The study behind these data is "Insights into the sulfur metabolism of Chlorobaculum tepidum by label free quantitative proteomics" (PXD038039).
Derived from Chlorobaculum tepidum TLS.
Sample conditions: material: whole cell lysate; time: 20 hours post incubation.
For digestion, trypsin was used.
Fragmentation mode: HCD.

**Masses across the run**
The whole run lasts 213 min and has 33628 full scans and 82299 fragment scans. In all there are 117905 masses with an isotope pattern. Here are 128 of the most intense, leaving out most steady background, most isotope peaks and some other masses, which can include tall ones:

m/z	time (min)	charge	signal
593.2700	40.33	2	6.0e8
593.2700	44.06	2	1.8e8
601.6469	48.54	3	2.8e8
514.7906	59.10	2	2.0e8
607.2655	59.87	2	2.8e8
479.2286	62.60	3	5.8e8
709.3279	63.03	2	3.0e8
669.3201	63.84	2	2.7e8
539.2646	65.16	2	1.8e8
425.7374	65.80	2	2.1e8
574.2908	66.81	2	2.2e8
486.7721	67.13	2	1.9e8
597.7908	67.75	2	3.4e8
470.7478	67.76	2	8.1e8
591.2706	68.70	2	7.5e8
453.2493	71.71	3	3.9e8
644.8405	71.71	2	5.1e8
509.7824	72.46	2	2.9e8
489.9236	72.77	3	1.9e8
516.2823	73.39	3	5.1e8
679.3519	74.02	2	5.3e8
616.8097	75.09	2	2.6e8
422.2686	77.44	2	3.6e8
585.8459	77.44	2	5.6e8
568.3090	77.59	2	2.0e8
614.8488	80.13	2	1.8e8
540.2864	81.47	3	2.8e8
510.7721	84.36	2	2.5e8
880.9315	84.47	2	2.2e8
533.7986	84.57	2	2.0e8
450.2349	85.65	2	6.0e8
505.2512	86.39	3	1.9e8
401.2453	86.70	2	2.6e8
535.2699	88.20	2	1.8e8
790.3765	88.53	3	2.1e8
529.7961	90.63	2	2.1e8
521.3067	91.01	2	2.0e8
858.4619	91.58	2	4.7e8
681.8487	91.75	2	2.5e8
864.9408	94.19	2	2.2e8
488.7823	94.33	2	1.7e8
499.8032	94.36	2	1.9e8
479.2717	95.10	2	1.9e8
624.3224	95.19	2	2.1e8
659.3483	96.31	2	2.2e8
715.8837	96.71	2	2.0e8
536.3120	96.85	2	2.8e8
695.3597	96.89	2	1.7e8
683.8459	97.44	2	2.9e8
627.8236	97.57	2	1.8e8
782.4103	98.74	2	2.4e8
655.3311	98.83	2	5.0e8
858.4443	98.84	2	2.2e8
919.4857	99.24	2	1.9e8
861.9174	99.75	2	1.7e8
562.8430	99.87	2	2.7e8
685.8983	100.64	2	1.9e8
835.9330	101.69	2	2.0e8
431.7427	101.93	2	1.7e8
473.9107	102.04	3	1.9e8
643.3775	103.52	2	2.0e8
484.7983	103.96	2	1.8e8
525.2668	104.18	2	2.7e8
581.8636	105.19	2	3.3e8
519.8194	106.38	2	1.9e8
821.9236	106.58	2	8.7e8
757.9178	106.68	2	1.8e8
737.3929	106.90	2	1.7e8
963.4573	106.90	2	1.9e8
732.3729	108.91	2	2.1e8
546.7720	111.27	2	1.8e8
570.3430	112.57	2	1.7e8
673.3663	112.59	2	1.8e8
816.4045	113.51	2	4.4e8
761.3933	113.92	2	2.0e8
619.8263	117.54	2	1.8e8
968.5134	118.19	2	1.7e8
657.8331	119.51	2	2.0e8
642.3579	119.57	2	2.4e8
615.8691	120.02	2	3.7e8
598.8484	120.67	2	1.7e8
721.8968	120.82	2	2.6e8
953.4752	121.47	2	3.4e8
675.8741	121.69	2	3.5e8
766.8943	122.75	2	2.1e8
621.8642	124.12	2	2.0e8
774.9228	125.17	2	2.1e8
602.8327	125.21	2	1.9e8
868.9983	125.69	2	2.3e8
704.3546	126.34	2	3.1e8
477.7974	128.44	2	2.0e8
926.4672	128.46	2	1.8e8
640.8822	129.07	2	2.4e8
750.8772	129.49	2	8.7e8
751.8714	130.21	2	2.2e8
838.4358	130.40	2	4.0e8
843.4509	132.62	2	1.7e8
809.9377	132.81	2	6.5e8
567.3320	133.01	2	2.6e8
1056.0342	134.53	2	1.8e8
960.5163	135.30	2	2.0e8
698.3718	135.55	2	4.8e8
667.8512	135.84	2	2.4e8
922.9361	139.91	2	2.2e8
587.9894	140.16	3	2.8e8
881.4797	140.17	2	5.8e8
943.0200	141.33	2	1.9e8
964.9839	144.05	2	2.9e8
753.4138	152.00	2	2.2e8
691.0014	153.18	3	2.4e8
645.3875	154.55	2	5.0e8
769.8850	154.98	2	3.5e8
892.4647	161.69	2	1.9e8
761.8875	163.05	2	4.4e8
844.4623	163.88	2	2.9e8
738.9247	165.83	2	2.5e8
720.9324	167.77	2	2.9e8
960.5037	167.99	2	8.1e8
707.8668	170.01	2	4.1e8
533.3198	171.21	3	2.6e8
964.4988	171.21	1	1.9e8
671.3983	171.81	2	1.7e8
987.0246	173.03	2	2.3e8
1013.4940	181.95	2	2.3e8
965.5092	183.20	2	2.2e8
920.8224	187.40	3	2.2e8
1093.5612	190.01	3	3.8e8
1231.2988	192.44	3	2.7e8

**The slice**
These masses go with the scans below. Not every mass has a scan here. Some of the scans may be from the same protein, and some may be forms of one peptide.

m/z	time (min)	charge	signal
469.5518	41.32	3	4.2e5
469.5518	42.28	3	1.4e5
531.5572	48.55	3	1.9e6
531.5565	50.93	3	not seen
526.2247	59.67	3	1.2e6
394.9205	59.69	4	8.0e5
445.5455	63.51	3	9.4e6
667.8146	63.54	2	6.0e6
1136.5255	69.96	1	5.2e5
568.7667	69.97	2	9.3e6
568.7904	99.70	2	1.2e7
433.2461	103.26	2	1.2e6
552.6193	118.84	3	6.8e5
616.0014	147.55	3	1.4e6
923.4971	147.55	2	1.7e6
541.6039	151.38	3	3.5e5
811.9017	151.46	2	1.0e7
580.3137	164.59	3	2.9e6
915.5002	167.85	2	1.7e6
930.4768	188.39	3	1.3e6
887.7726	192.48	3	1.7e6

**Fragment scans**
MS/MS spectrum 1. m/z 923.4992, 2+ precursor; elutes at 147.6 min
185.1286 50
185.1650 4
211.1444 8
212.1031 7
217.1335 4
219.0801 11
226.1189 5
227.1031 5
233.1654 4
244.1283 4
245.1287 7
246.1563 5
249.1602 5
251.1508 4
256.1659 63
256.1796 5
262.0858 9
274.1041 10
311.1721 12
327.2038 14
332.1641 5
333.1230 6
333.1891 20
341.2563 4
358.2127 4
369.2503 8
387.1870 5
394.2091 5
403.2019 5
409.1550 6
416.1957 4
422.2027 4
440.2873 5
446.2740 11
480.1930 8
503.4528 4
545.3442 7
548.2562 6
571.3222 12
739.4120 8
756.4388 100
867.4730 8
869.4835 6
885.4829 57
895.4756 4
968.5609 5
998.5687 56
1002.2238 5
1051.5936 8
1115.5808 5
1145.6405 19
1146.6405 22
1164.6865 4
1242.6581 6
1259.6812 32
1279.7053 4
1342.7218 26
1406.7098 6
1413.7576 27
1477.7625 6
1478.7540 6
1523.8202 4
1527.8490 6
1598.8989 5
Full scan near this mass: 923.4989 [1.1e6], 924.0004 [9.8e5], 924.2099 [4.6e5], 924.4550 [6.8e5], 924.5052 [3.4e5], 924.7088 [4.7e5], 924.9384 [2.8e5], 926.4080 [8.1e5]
Explained peaks: y2 at 246.16 | y3 at 333.19 | y4 at 446.27 | y5 at 545.34 | y7 at 756.44 | y8 at 885.48 | y9 at 998.57 | y10 at 1145.64 | y11 at 1259.68 | y12 at 1406.71 | y13 at 1477.76 | b2 at 185.13 | b3 at 256.17 | b4 at 369.25 | b5 at 440.29 | y7-NH3 at 739.41 | y8-H2O at 867.47 | y11-NH3 at 1242.66 | y12-CH4SO at 1342.72 | y13-CH4SO at 1413.76 | a4 at 341.26 | int(PN) at 212.10 | int(AM(+15.99)) at 219.08 | int(EP) at 227.10 | int(M(+15.99)N) at 262.09 | int(PNV) at 311.17 | int(NVI) at 327.20 | int(LAM(+15.99)) at 332.16 | int(AM(+15.99)N) at 333.12 | int(ALAM(+15.99)) at 403.20 | int(M(+15.99)NF) at 409.16 | int(AM(+15.99)NF) at 480.19 | y10 isotope at 1146.64 | y13 isotope at 1478.75
Proposed peptide: AIALAM(+15.99)NFIEPNVISAR
Probability: 99%
From: Zeta-carotene desaturase (CT1414, Q8KCK1)

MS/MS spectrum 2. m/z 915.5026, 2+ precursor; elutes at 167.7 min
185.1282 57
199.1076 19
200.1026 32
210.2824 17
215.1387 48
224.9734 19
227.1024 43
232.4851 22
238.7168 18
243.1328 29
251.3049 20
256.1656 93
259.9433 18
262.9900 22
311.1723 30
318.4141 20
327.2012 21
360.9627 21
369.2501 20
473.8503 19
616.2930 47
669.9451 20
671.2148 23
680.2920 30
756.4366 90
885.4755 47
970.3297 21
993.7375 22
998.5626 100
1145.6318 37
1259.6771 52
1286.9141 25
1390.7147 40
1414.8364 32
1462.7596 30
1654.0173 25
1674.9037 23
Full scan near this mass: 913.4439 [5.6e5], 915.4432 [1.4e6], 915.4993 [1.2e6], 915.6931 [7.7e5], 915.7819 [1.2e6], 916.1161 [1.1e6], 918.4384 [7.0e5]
Relative to scan 1, this peptide measures about 15.99 Da lighter. Shared peaks include that scan's b2, b3, b4, y7, y8, y9, y10 and y11. Shifted by that mass: that scan's y12 to 1390.71.
Explained peaks: y7 at 756.44 | y8 at 885.48 | y9 at 998.56 | y10 at 1145.63 | y11 at 1259.68 | y12 at 1390.71 | b2 at 185.13 | b3 at 256.17 | b4 at 369.25 | int(EP-CO) at 199.11 | int(IE-CO) at 215.14 | int(EP) at 227.10 | int(IE) at 243.13 | int(PNV) at 311.17 | int(NVI) at 327.20
Proposed peptide: AIALAMNFIEPNVISAR
Probability: 99%
From: Zeta-carotene desaturase (CT1414, Q8KCK1)

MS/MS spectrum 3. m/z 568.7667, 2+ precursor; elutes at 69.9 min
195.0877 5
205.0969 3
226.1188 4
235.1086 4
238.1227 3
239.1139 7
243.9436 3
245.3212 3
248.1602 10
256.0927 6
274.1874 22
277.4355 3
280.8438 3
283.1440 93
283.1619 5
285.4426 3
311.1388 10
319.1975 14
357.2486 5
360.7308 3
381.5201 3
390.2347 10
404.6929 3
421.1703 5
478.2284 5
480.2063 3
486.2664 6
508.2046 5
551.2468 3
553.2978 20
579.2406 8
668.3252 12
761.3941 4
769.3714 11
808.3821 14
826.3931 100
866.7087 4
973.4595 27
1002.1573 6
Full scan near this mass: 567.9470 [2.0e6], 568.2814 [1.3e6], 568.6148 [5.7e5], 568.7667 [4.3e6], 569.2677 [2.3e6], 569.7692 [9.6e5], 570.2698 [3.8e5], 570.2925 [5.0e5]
Explained peaks: y2 at 248.16 | y3 at 319.20 | y4 at 390.23 | y5 at 553.30 | y6 at 668.33 | y7 at 769.37 | y8 at 826.39 | y9 at 973.46 | b2 at 311.14 | y8-H2O at 808.38 | y8-H2O^2+ at 404.69 | y9-H2O^2+ at 478.23 | a2 at 283.14 | int(FG) at 205.10 | int(YA) at 235.11 | int(FGTD) at 421.17
Proposed peptide: YFGTDYAATK
Probability: 99%
From: Zeta-carotene desaturase (CT1414, Q8KCK1)

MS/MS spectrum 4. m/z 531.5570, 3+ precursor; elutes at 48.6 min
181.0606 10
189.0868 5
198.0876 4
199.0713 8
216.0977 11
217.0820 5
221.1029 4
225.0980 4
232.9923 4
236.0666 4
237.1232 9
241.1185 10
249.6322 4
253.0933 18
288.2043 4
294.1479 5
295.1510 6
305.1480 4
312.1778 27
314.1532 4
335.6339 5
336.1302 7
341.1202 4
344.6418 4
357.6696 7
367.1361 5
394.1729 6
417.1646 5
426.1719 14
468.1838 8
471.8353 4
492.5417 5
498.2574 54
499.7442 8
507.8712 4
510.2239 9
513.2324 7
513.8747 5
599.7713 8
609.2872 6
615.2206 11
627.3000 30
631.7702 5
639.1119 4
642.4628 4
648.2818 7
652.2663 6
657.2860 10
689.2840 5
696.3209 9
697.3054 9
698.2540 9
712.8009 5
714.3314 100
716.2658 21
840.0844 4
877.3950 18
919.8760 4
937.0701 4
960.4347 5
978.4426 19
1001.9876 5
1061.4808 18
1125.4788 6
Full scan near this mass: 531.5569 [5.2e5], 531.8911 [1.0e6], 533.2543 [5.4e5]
Explained peaks: y2 at 312.18 | y3 at 498.26 | y3^2+ at 249.63 | y4 at 627.30 | y4^2+ at 314.15 | y5 at 714.33 | y5^2+ at 357.67 | y6 at 877.40 | y7 at 978.44 | y8 at 1125.48 | y9^2+ at 631.77 | y10^2+ at 689.28 | b2 at 216.10 | b4 at 468.18 | b5 at 615.22 | b6 at 716.27 | y2-NH3 at 295.15 | y3-NH3^2+ at 241.12 | y4-H2O at 609.29 | y4-H2O^2+ at 305.15 | y5-H2O at 696.32 | y5-NH3 at 697.31 | y7-H2O at 960.43 | y8-CH4SO at 1061.48 | y9-CH4SO^2+ at 599.77 | y10-CH4SO^2+ at 657.29 | b2-H2O at 198.09 | b2-NH3 at 199.07 | b6-CH4SO at 652.27 | b6-H2O at 698.25 | prec-CH4SO^3+ at 510.22 | int(SE-CO) at 189.09 | int(SE) at 217.08 | int(DH-CO) at 225.10 | int(DH) at 253.09
Proposed peptide: SQDHM(+15.99)TYSEWHR
Probability: 99%
From: Zeta-carotene desaturase (CT1414, Q8KCK1)

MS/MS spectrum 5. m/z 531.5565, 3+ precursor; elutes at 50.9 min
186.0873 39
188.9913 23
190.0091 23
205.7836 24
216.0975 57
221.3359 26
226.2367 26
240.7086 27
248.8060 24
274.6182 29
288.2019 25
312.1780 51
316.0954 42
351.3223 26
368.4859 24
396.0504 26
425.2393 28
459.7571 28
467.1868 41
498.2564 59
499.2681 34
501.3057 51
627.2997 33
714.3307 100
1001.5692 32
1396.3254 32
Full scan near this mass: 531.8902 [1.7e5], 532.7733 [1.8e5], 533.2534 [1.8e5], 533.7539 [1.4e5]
The same precursor as scan 4, but 2 min later. Shared peaks include scan 4's b2, y2, y3, y4 and y5.
Explained peaks: y2 at 312.18 | y3 at 498.26 | y4 at 627.30 | y5 at 714.33 | b2 at 216.10
Proposed peptide: SQDHM(+15.99)TYSEWHR
Probability: 90%
From: Zeta-carotene desaturase (CT1414, Q8KCK1)

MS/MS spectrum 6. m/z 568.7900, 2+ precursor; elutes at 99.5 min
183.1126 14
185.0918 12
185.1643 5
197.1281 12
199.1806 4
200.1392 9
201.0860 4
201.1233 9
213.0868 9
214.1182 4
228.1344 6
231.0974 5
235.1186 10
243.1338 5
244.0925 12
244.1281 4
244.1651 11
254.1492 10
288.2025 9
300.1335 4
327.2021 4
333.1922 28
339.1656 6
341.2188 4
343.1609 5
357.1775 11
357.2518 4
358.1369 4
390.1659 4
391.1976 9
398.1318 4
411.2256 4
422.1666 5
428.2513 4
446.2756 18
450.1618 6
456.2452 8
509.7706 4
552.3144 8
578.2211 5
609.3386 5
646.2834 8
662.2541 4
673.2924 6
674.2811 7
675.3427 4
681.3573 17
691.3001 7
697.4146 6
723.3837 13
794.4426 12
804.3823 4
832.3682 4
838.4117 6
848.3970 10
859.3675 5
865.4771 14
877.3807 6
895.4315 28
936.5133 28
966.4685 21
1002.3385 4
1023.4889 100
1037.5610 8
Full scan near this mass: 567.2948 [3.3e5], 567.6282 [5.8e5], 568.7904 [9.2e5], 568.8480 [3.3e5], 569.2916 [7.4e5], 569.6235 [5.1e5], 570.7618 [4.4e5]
Explained peaks: y2 at 333.19 | y3 at 446.28 | y4 at 609.34 | y5 at 723.38 | y6 at 838.41 | y7 at 895.43 | y8 at 966.47 | y9 at 1023.49 | b7 at 691.30 | b8 at 804.38 | b7-H2O at 673.29 | b7-NH3 at 674.28 | int(AGD) at 244.09 | int(AGDN) at 358.14 | int(NYL) at 391.20 | int(GDNY) at 450.16
Proposed peptide: IGAGDNYLWK
Probability: 99%
From: Zeta-carotene desaturase (CT1414, Q8KCK1)

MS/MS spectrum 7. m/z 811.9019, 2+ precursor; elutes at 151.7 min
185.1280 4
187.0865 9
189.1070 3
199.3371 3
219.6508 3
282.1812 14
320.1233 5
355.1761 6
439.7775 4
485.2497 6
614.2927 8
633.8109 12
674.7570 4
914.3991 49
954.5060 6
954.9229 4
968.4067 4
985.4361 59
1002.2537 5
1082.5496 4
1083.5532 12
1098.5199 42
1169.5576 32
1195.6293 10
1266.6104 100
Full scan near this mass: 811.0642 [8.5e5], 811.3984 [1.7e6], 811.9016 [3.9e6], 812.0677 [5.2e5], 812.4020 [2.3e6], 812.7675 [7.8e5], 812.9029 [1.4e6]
Explained peaks: y3 at 485.25 | y4 at 614.29 | y7 at 914.40 | y8 at 985.44 | y9 at 1098.52 | y10 at 1169.56 | y11 at 1266.61 | y11^2+ at 633.81 | y8-NH3 at 968.41 | int(AL) at 185.13 | int(PAL) at 282.18 | int(WPA) at 355.18
Proposed peptide: GLWPALAGNEEYFR
Probability: 99%
From: Zeta-carotene desaturase (CT1414, Q8KCK1)

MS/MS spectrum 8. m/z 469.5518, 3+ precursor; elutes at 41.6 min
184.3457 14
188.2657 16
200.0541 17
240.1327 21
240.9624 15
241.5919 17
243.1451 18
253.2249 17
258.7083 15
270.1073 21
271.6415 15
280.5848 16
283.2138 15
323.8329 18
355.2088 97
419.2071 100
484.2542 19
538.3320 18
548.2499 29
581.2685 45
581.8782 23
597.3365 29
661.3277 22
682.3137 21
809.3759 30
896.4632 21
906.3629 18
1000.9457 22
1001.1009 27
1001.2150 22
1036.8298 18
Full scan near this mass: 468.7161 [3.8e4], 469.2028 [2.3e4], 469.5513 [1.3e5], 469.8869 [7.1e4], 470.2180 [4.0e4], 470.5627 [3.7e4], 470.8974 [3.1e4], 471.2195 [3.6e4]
Explained peaks: y3 at 419.21 | y4 at 548.25 | y5 at 661.33 | b2 at 243.15 | y3-CH4SO at 355.21 | y4-CH4SO at 484.25 | y5-CH4SO at 597.34 | b6-H2O at 581.27 | b7-CH4SO at 682.31 | int(PGD) at 270.11
Proposed peptide: KNPGDSM(+15.99)IEPM(+15.99)R
Probability: 90%
From: Zeta-carotene desaturase (CT1414, Q8KCK1)

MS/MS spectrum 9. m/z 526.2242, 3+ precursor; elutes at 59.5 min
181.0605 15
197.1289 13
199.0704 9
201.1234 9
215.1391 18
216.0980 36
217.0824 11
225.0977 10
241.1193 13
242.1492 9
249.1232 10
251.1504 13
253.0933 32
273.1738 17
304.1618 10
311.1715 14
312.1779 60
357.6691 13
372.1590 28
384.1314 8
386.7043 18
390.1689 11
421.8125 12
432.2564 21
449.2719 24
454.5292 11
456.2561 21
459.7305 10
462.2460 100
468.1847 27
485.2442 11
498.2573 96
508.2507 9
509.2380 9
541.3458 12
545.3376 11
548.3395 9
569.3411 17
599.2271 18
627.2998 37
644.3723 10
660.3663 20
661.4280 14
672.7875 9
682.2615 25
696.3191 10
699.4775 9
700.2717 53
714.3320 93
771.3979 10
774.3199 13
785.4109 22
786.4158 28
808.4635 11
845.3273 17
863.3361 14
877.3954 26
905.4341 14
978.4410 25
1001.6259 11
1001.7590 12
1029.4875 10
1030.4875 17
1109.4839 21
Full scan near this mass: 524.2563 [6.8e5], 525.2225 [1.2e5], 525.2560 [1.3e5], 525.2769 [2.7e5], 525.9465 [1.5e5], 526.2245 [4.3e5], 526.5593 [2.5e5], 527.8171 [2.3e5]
Relative to scan 5, the neutral mass is about 16.00 Da lighter. Recurring here: scan 5's b2, y2, y3, y4 and y5.
Explained peaks: y2 at 312.18 | y3 at 498.26 | y4 at 627.30 | y5 at 714.33 | y5^2+ at 357.67 | y6 at 877.40 | y7 at 978.44 | y8 at 1109.48 | y10^3+ at 454.53 | b2 at 216.10 | b4 at 468.18 | b5 at 599.23 | b6 at 700.27 | b7 at 863.34 | y3-NH3^2+ at 241.12 | y5-H2O at 696.32 | b2-NH3 at 199.07 | b6-H2O at 682.26 | b7-H2O at 845.33 | int(SE) at 217.08 | int(DH-CO) at 225.10 | int(DH) at 253.09 | int(DHM) at 384.13
Proposed peptide: SQDHMTYSEWHR
Probability: 99%
From: Zeta-carotene desaturase (CT1414, Q8KCK1)
Apparently also in the isolation window: VREAITDEDLKER, charge 3, m/z 525.28; its peaks: y2 at 304.16 | y3 at 432.26 | b4 at 456.26 | y4 at 545.34 | b5 at 569.34 | y5 at 660.37 | b7 at 785.41 | b9 at 1029.49

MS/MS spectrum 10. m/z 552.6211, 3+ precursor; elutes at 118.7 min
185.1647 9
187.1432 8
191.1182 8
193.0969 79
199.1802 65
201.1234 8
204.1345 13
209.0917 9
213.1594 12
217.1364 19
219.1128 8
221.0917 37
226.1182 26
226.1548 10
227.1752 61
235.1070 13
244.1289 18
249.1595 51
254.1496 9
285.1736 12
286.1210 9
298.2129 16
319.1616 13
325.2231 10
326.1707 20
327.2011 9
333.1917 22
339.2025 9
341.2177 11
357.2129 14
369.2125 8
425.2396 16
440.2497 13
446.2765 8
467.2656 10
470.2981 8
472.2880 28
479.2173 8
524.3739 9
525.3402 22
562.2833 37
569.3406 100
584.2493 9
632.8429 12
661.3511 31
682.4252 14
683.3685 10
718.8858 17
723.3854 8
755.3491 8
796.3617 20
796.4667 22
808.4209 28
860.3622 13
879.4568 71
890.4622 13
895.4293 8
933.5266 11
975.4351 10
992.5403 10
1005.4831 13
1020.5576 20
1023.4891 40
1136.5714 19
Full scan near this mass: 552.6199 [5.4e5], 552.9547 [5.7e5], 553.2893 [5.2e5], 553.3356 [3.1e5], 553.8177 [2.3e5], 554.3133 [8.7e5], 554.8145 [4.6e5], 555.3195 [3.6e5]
Against scan 6, the neutral mass is about 519.28 Da heavier. Recurring here: that scan's y2, y3, y5, y7 and y9.
Explained peaks: y2 at 333.19 | y3 at 446.28 | y5 at 723.39 | y7 at 895.43 | y9 at 1023.49 | y10 at 1136.57 | y11^2+ at 632.84 | y9-H2O at 1005.48 | a2 at 249.16
Proposed peptide: YLDKIGAGDNYLWK
Probability: 90%
From: Zeta-carotene desaturase (CT1414, Q8KCK1)
Apparently also in the isolation window: LLAFVGSVDGK, charge 2, m/z 553.32; its peaks: y2 at 204.13 | b2 at 227.18 | b3 at 298.21 | y3 at 319.16 | y6 at 562.28 | y7 at 661.35 | y8 at 808.42 | y9 at 879.46 | y10 at 992.54

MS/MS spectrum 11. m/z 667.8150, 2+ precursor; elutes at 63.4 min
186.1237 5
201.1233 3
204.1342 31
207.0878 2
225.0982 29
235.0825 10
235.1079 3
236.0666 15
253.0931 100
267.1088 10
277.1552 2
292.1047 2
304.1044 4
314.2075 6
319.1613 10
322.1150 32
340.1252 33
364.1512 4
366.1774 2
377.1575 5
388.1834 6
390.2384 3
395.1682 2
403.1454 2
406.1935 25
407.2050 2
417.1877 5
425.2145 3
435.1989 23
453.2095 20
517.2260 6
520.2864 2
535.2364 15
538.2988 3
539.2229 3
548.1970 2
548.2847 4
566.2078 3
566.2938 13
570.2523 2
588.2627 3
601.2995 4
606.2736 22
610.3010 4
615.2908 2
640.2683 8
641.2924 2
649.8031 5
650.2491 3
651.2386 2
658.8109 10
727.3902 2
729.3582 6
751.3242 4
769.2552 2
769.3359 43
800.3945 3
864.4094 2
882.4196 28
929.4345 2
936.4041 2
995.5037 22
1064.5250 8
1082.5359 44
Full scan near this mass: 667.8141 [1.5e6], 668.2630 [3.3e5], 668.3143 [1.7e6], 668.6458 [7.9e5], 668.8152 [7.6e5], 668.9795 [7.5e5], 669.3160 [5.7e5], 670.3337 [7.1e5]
Explained peaks: y2 at 204.13 | y3 at 319.16 | y4 at 406.19 | y5 at 535.24 | y6 at 606.27 | y7 at 769.34 | y8 at 882.42 | y9 at 995.50 | y10 at 1082.54 | y11^2+ at 610.30 | b2 at 253.09 | b3 at 340.13 | b4 at 453.21 | b5 at 566.29 | b6 at 729.36 | b7 at 800.39 | b8 at 929.43 | y2-H2O at 186.12 | y4-H2O at 388.18 | y5-H2O at 517.23 | y6-H2O at 588.26 | y7-H2O at 751.32 | y8-H2O at 864.41 | y10-H2O at 1064.53 | y11-H2O^2+ at 601.30 | b2-H2O at 235.08 | b3-H2O at 322.12 | b4-H2O at 435.20 | b5-H2O at 548.28 | a2 at 225.10 | a4 at 425.21 | a5 at 538.30 | prec-H2O^2+ at 658.81 | int(SL) at 201.12 | int(YA) at 235.11 | int(IY) at 277.16 | int(SLI) at 314.21 | int(YAE) at 364.15 | int(LIY) at 390.24 | int(AESD) at 403.15
Proposed peptide: DHSLIYAESDGK
Probability: 99%
From: Zeta-carotene desaturase (CT1414, Q8KCK1)

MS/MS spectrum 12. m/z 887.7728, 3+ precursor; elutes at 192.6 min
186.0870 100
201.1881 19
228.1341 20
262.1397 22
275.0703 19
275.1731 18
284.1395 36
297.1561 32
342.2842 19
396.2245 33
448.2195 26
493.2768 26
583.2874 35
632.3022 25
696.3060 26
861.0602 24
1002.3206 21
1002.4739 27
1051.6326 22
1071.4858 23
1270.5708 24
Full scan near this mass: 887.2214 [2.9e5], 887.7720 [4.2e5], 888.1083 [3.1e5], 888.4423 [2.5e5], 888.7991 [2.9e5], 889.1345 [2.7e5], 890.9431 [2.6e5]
Explained peaks: y2 at 262.14 | y3 at 448.22 | y5 at 696.31 | y8 at 1071.49 | y10 at 1270.57 | b2 at 186.09 | b4 at 396.22 | y5-CH4SO at 632.30 | int(NL) at 228.13 | int(PW) at 284.14 | int(PWAEV) at 583.29
Proposed peptide: ANLPSPWAEVVGGLQADFLTM(+15.99)WDK
Probability: 90%
From: Zeta-carotene desaturase (CT1414, Q8KCK1)

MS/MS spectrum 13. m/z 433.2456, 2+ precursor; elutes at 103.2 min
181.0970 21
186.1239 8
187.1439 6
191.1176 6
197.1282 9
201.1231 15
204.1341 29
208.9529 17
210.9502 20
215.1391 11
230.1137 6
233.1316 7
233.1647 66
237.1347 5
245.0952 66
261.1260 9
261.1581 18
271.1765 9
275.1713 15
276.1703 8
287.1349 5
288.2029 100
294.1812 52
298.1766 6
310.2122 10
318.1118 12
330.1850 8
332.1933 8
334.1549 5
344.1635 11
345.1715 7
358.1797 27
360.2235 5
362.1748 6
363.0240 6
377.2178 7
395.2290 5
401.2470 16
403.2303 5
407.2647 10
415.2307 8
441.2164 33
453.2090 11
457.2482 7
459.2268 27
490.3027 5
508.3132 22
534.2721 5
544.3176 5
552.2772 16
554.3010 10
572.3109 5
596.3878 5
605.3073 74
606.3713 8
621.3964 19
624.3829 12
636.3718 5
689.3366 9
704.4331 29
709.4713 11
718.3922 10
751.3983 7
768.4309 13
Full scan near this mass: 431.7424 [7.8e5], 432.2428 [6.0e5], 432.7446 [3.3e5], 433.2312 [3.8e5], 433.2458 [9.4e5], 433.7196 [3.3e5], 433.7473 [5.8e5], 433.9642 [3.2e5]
Explained peaks: y2 at 294.18 | y3 at 407.26 | y4 at 508.31 | y5 at 621.40 | y6 at 768.43 | b2 at 245.10 | b3 at 358.18 | b4 at 459.23 | b5 at 572.31 | y2-H2O at 276.17 | y4-H2O at 490.30 | y6-CH4SO at 704.43 | y6-NH3 at 751.40 | b2-CH4SO at 181.10 | b4-CH4SO at 395.23 | b4-H2O at 441.22 | b5-H2O at 554.30 | a3 at 330.19 | a5 at 544.32 | prec-CH4SO^2+ at 401.25 | int(M(+15.99)IT-H2O) at 344.16 | int(M(+15.99)IT) at 362.17
Proposed peptide: PM(+15.99)ITIFK
Probability: 99%
From: Zeta-carotene desaturase (CT1414, Q8KCK1)

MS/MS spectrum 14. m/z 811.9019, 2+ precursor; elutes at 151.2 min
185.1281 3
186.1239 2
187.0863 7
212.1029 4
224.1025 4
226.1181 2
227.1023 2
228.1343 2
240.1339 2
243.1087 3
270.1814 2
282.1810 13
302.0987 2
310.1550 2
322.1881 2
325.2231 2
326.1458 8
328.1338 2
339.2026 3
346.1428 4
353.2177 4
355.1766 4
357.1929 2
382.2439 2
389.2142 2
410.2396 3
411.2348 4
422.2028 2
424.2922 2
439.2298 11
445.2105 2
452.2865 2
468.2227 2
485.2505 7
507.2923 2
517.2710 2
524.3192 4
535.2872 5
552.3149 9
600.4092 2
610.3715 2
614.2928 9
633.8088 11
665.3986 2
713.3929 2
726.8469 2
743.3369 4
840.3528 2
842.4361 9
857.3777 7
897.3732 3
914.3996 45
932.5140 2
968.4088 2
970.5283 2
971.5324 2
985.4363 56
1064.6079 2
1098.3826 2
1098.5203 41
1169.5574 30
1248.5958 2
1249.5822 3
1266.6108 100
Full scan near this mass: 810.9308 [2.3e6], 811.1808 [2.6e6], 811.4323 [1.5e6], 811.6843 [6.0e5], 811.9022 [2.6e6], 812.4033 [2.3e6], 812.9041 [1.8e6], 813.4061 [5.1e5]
Same precursor as scan 7. Recurring here: that scan's y3, y4, y7, y8, y9, y10, y11 and y11^2+.
Explained peaks: y2 at 322.19 | y3 at 485.25 | y4 at 614.29 | y5 at 743.34 | y6 at 857.38 | y7 at 914.40 | y8 at 985.44 | y9 at 1098.52 | y10 at 1169.56 | y11 at 1266.61 | y11^2+ at 633.81 | y12^2+ at 726.85 | b3 at 357.19 | y3-NH3 at 468.22 | y6-NH3 at 840.35 | y7-NH3 at 897.37 | y8-NH3 at 968.41 | y11-H2O at 1248.60 | y11-NH3 at 1249.58 | int(AL) at 185.13 | int(AGN) at 243.11 | int(PAL) at 282.18 | int(PALA) at 353.22 | int(WPA) at 355.18 | int(PALAG) at 410.24
Proposed peptide: GLWPALAGNEEYFR
Probability: 99%
From: Zeta-carotene desaturase (CT1414, Q8KCK1)
Apparently also in the isolation window: VGLIDADLYGPSIPTM(+15.99)VGLQNVKPEVQNQK, charge 4, m/z 810.68; its peaks: b3 at 270.18 | y3 at 389.21 | y4 at 517.27 | y7 at 842.44 | y8 at 970.53

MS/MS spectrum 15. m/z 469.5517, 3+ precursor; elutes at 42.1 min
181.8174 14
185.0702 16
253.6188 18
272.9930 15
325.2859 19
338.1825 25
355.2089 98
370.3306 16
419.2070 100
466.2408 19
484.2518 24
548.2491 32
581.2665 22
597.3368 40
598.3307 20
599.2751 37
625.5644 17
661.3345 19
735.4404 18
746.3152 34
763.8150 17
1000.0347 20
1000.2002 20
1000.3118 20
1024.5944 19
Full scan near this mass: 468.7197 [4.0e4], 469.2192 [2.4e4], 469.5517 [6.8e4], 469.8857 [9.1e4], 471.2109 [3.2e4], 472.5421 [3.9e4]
The same precursor as scan 8. Recurring here: that scan's y3, y4 and y5.
Explained peaks: y3 at 419.21 | y4 at 548.25 | y5 at 661.33 | b6 at 599.28 | b7 at 746.32 | y3-CH4SO at 355.21 | y4-CH4SO at 484.25 | y5-CH4SO at 597.34 | b6-H2O at 581.27
Proposed peptide: KNPGDSM(+15.99)IEPM(+15.99)R
Probability: 90%
From: Zeta-carotene desaturase (CT1414, Q8KCK1)

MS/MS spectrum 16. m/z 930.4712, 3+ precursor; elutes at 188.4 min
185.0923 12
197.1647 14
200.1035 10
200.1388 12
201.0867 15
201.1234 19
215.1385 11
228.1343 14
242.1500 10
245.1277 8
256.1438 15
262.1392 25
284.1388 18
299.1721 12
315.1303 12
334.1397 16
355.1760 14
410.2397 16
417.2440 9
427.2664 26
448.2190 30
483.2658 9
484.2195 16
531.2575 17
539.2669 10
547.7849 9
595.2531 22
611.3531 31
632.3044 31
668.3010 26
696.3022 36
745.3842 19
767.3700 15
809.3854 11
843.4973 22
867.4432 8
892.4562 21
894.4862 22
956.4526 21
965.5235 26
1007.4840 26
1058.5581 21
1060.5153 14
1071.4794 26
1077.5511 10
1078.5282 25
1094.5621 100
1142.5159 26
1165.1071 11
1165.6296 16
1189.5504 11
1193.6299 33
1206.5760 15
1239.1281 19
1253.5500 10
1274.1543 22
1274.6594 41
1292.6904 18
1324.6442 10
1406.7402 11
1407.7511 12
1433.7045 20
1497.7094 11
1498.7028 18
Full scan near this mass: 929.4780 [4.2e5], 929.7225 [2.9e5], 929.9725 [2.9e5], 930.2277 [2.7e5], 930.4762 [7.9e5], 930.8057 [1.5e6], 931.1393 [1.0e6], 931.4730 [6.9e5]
Compared with scan 12, the neutral mass is about 128.10 Da heavier. Shared peaks include scan 12's y2, y3, y5 and y8.
Explained peaks: y2 at 262.14 | y3 at 448.22 | y4 at 595.25 | y5 at 696.30 | y6 at 809.39 | y7 at 956.45 | y8 at 1071.48 | y9 at 1142.52 | y13 at 1497.71 | b2 at 200.14 | b4 at 427.27 | b6 at 611.35 | b8 at 894.49 | b9 at 965.52 | b9^2+ at 483.27 | b10 at 1094.56 | b10^2+ at 547.78 | b11 at 1193.63 | b12 at 1292.69 | b14 at 1406.74 | y4-CH4SO at 531.26 | y5-CH4SO at 632.30 | y6-CH4SO at 745.38 | y7-CH4SO at 892.46 | y8-CH4SO at 1007.48 | y10-CH4SO at 1206.58 | y10-NH3 at 1253.55 | y13-CH4SO at 1433.70 | b4-NH3 at 410.24 | b10-NH3^2+ at 539.27 | a11 at 1165.63 | int(PS) at 185.09 | int(QA) at 200.10 | int(AE) at 201.09 | int(LT) at 215.14 | int(NL) at 228.13 | int(LQ) at 242.15 | int(PW-CO) at 256.14 | int(PW) at 284.14 | int(ANL) at 299.17 | int(QAD) at 315.13 | int(ADF) at 334.14 | int(PWA) at 355.18 | int(PWAE) at 484.22 | int(PSPWAE) at 668.30 | b14 isotope at 1407.75 | y13 isotope at 1498.70
Proposed peptide: KANLPSPWAEVVGGLQADFLTM(+15.99)WDK
Probability: 99%
From: Zeta-carotene desaturase (CT1414, Q8KCK1)

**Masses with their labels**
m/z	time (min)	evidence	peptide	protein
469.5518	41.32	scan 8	KNPGDSM(+15.99)IEPM(+15.99)R	Zeta-carotene desaturase (Q8KCK1)
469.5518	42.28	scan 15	KNPGDSM(+15.99)IEPM(+15.99)R	Zeta-carotene desaturase (Q8KCK1)
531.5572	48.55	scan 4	SQDHM(+15.99)TYSEWHR	Zeta-carotene desaturase (Q8KCK1)
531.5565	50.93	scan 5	SQDHM(+15.99)TYSEWHR	Zeta-carotene desaturase (Q8KCK1)
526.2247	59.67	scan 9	SQDHMTYSEWHR	Zeta-carotene desaturase (Q8KCK1)
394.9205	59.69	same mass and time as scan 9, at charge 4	SQDHMTYSEWHR	Zeta-carotene desaturase (Q8KCK1)
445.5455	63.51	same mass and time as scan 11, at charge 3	DHSLIYAESDGK	Zeta-carotene desaturase (Q8KCK1)
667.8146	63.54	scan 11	DHSLIYAESDGK	Zeta-carotene desaturase (Q8KCK1)
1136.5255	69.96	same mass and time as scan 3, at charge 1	YFGTDYAATK	Zeta-carotene desaturase (Q8KCK1)
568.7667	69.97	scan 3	YFGTDYAATK	Zeta-carotene desaturase (Q8KCK1)
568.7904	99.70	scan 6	IGAGDNYLWK	Zeta-carotene desaturase (Q8KCK1)
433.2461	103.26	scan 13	PM(+15.99)ITIFK	Zeta-carotene desaturase (Q8KCK1)
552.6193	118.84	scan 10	YLDKIGAGDNYLWK	Zeta-carotene desaturase (Q8KCK1)
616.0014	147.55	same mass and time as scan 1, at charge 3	AIALAM(+15.99)NFIEPNVISAR	Zeta-carotene desaturase (Q8KCK1)
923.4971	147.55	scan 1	AIALAM(+15.99)NFIEPNVISAR	Zeta-carotene desaturase (Q8KCK1)
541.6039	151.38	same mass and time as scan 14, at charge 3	GLWPALAGNEEYFR	Zeta-carotene desaturase (Q8KCK1)
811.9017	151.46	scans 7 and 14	GLWPALAGNEEYFR	Zeta-carotene desaturase (Q8KCK1)
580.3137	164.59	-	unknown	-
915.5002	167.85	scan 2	AIALAMNFIEPNVISAR	Zeta-carotene desaturase (Q8KCK1)
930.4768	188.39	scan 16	KANLPSPWAEVVGGLQADFLTM(+15.99)WDK	Zeta-carotene desaturase (Q8KCK1)
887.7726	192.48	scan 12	ANLPSPWAEVVGGLQADFLTM(+15.99)WDK	Zeta-carotene desaturase (Q8KCK1)

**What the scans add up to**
- Scans 1, 2, 3, 4, 5, 6, 7, 8, 9, 10, 11, 12, 13, 14, 15 and 16: 11 peptides of Zeta-carotene desaturase (CT1414, Q8KCK1). These scans cover residues 67-92, 98-122, 128-153, 168-201 and 207-218 of its 453 residues.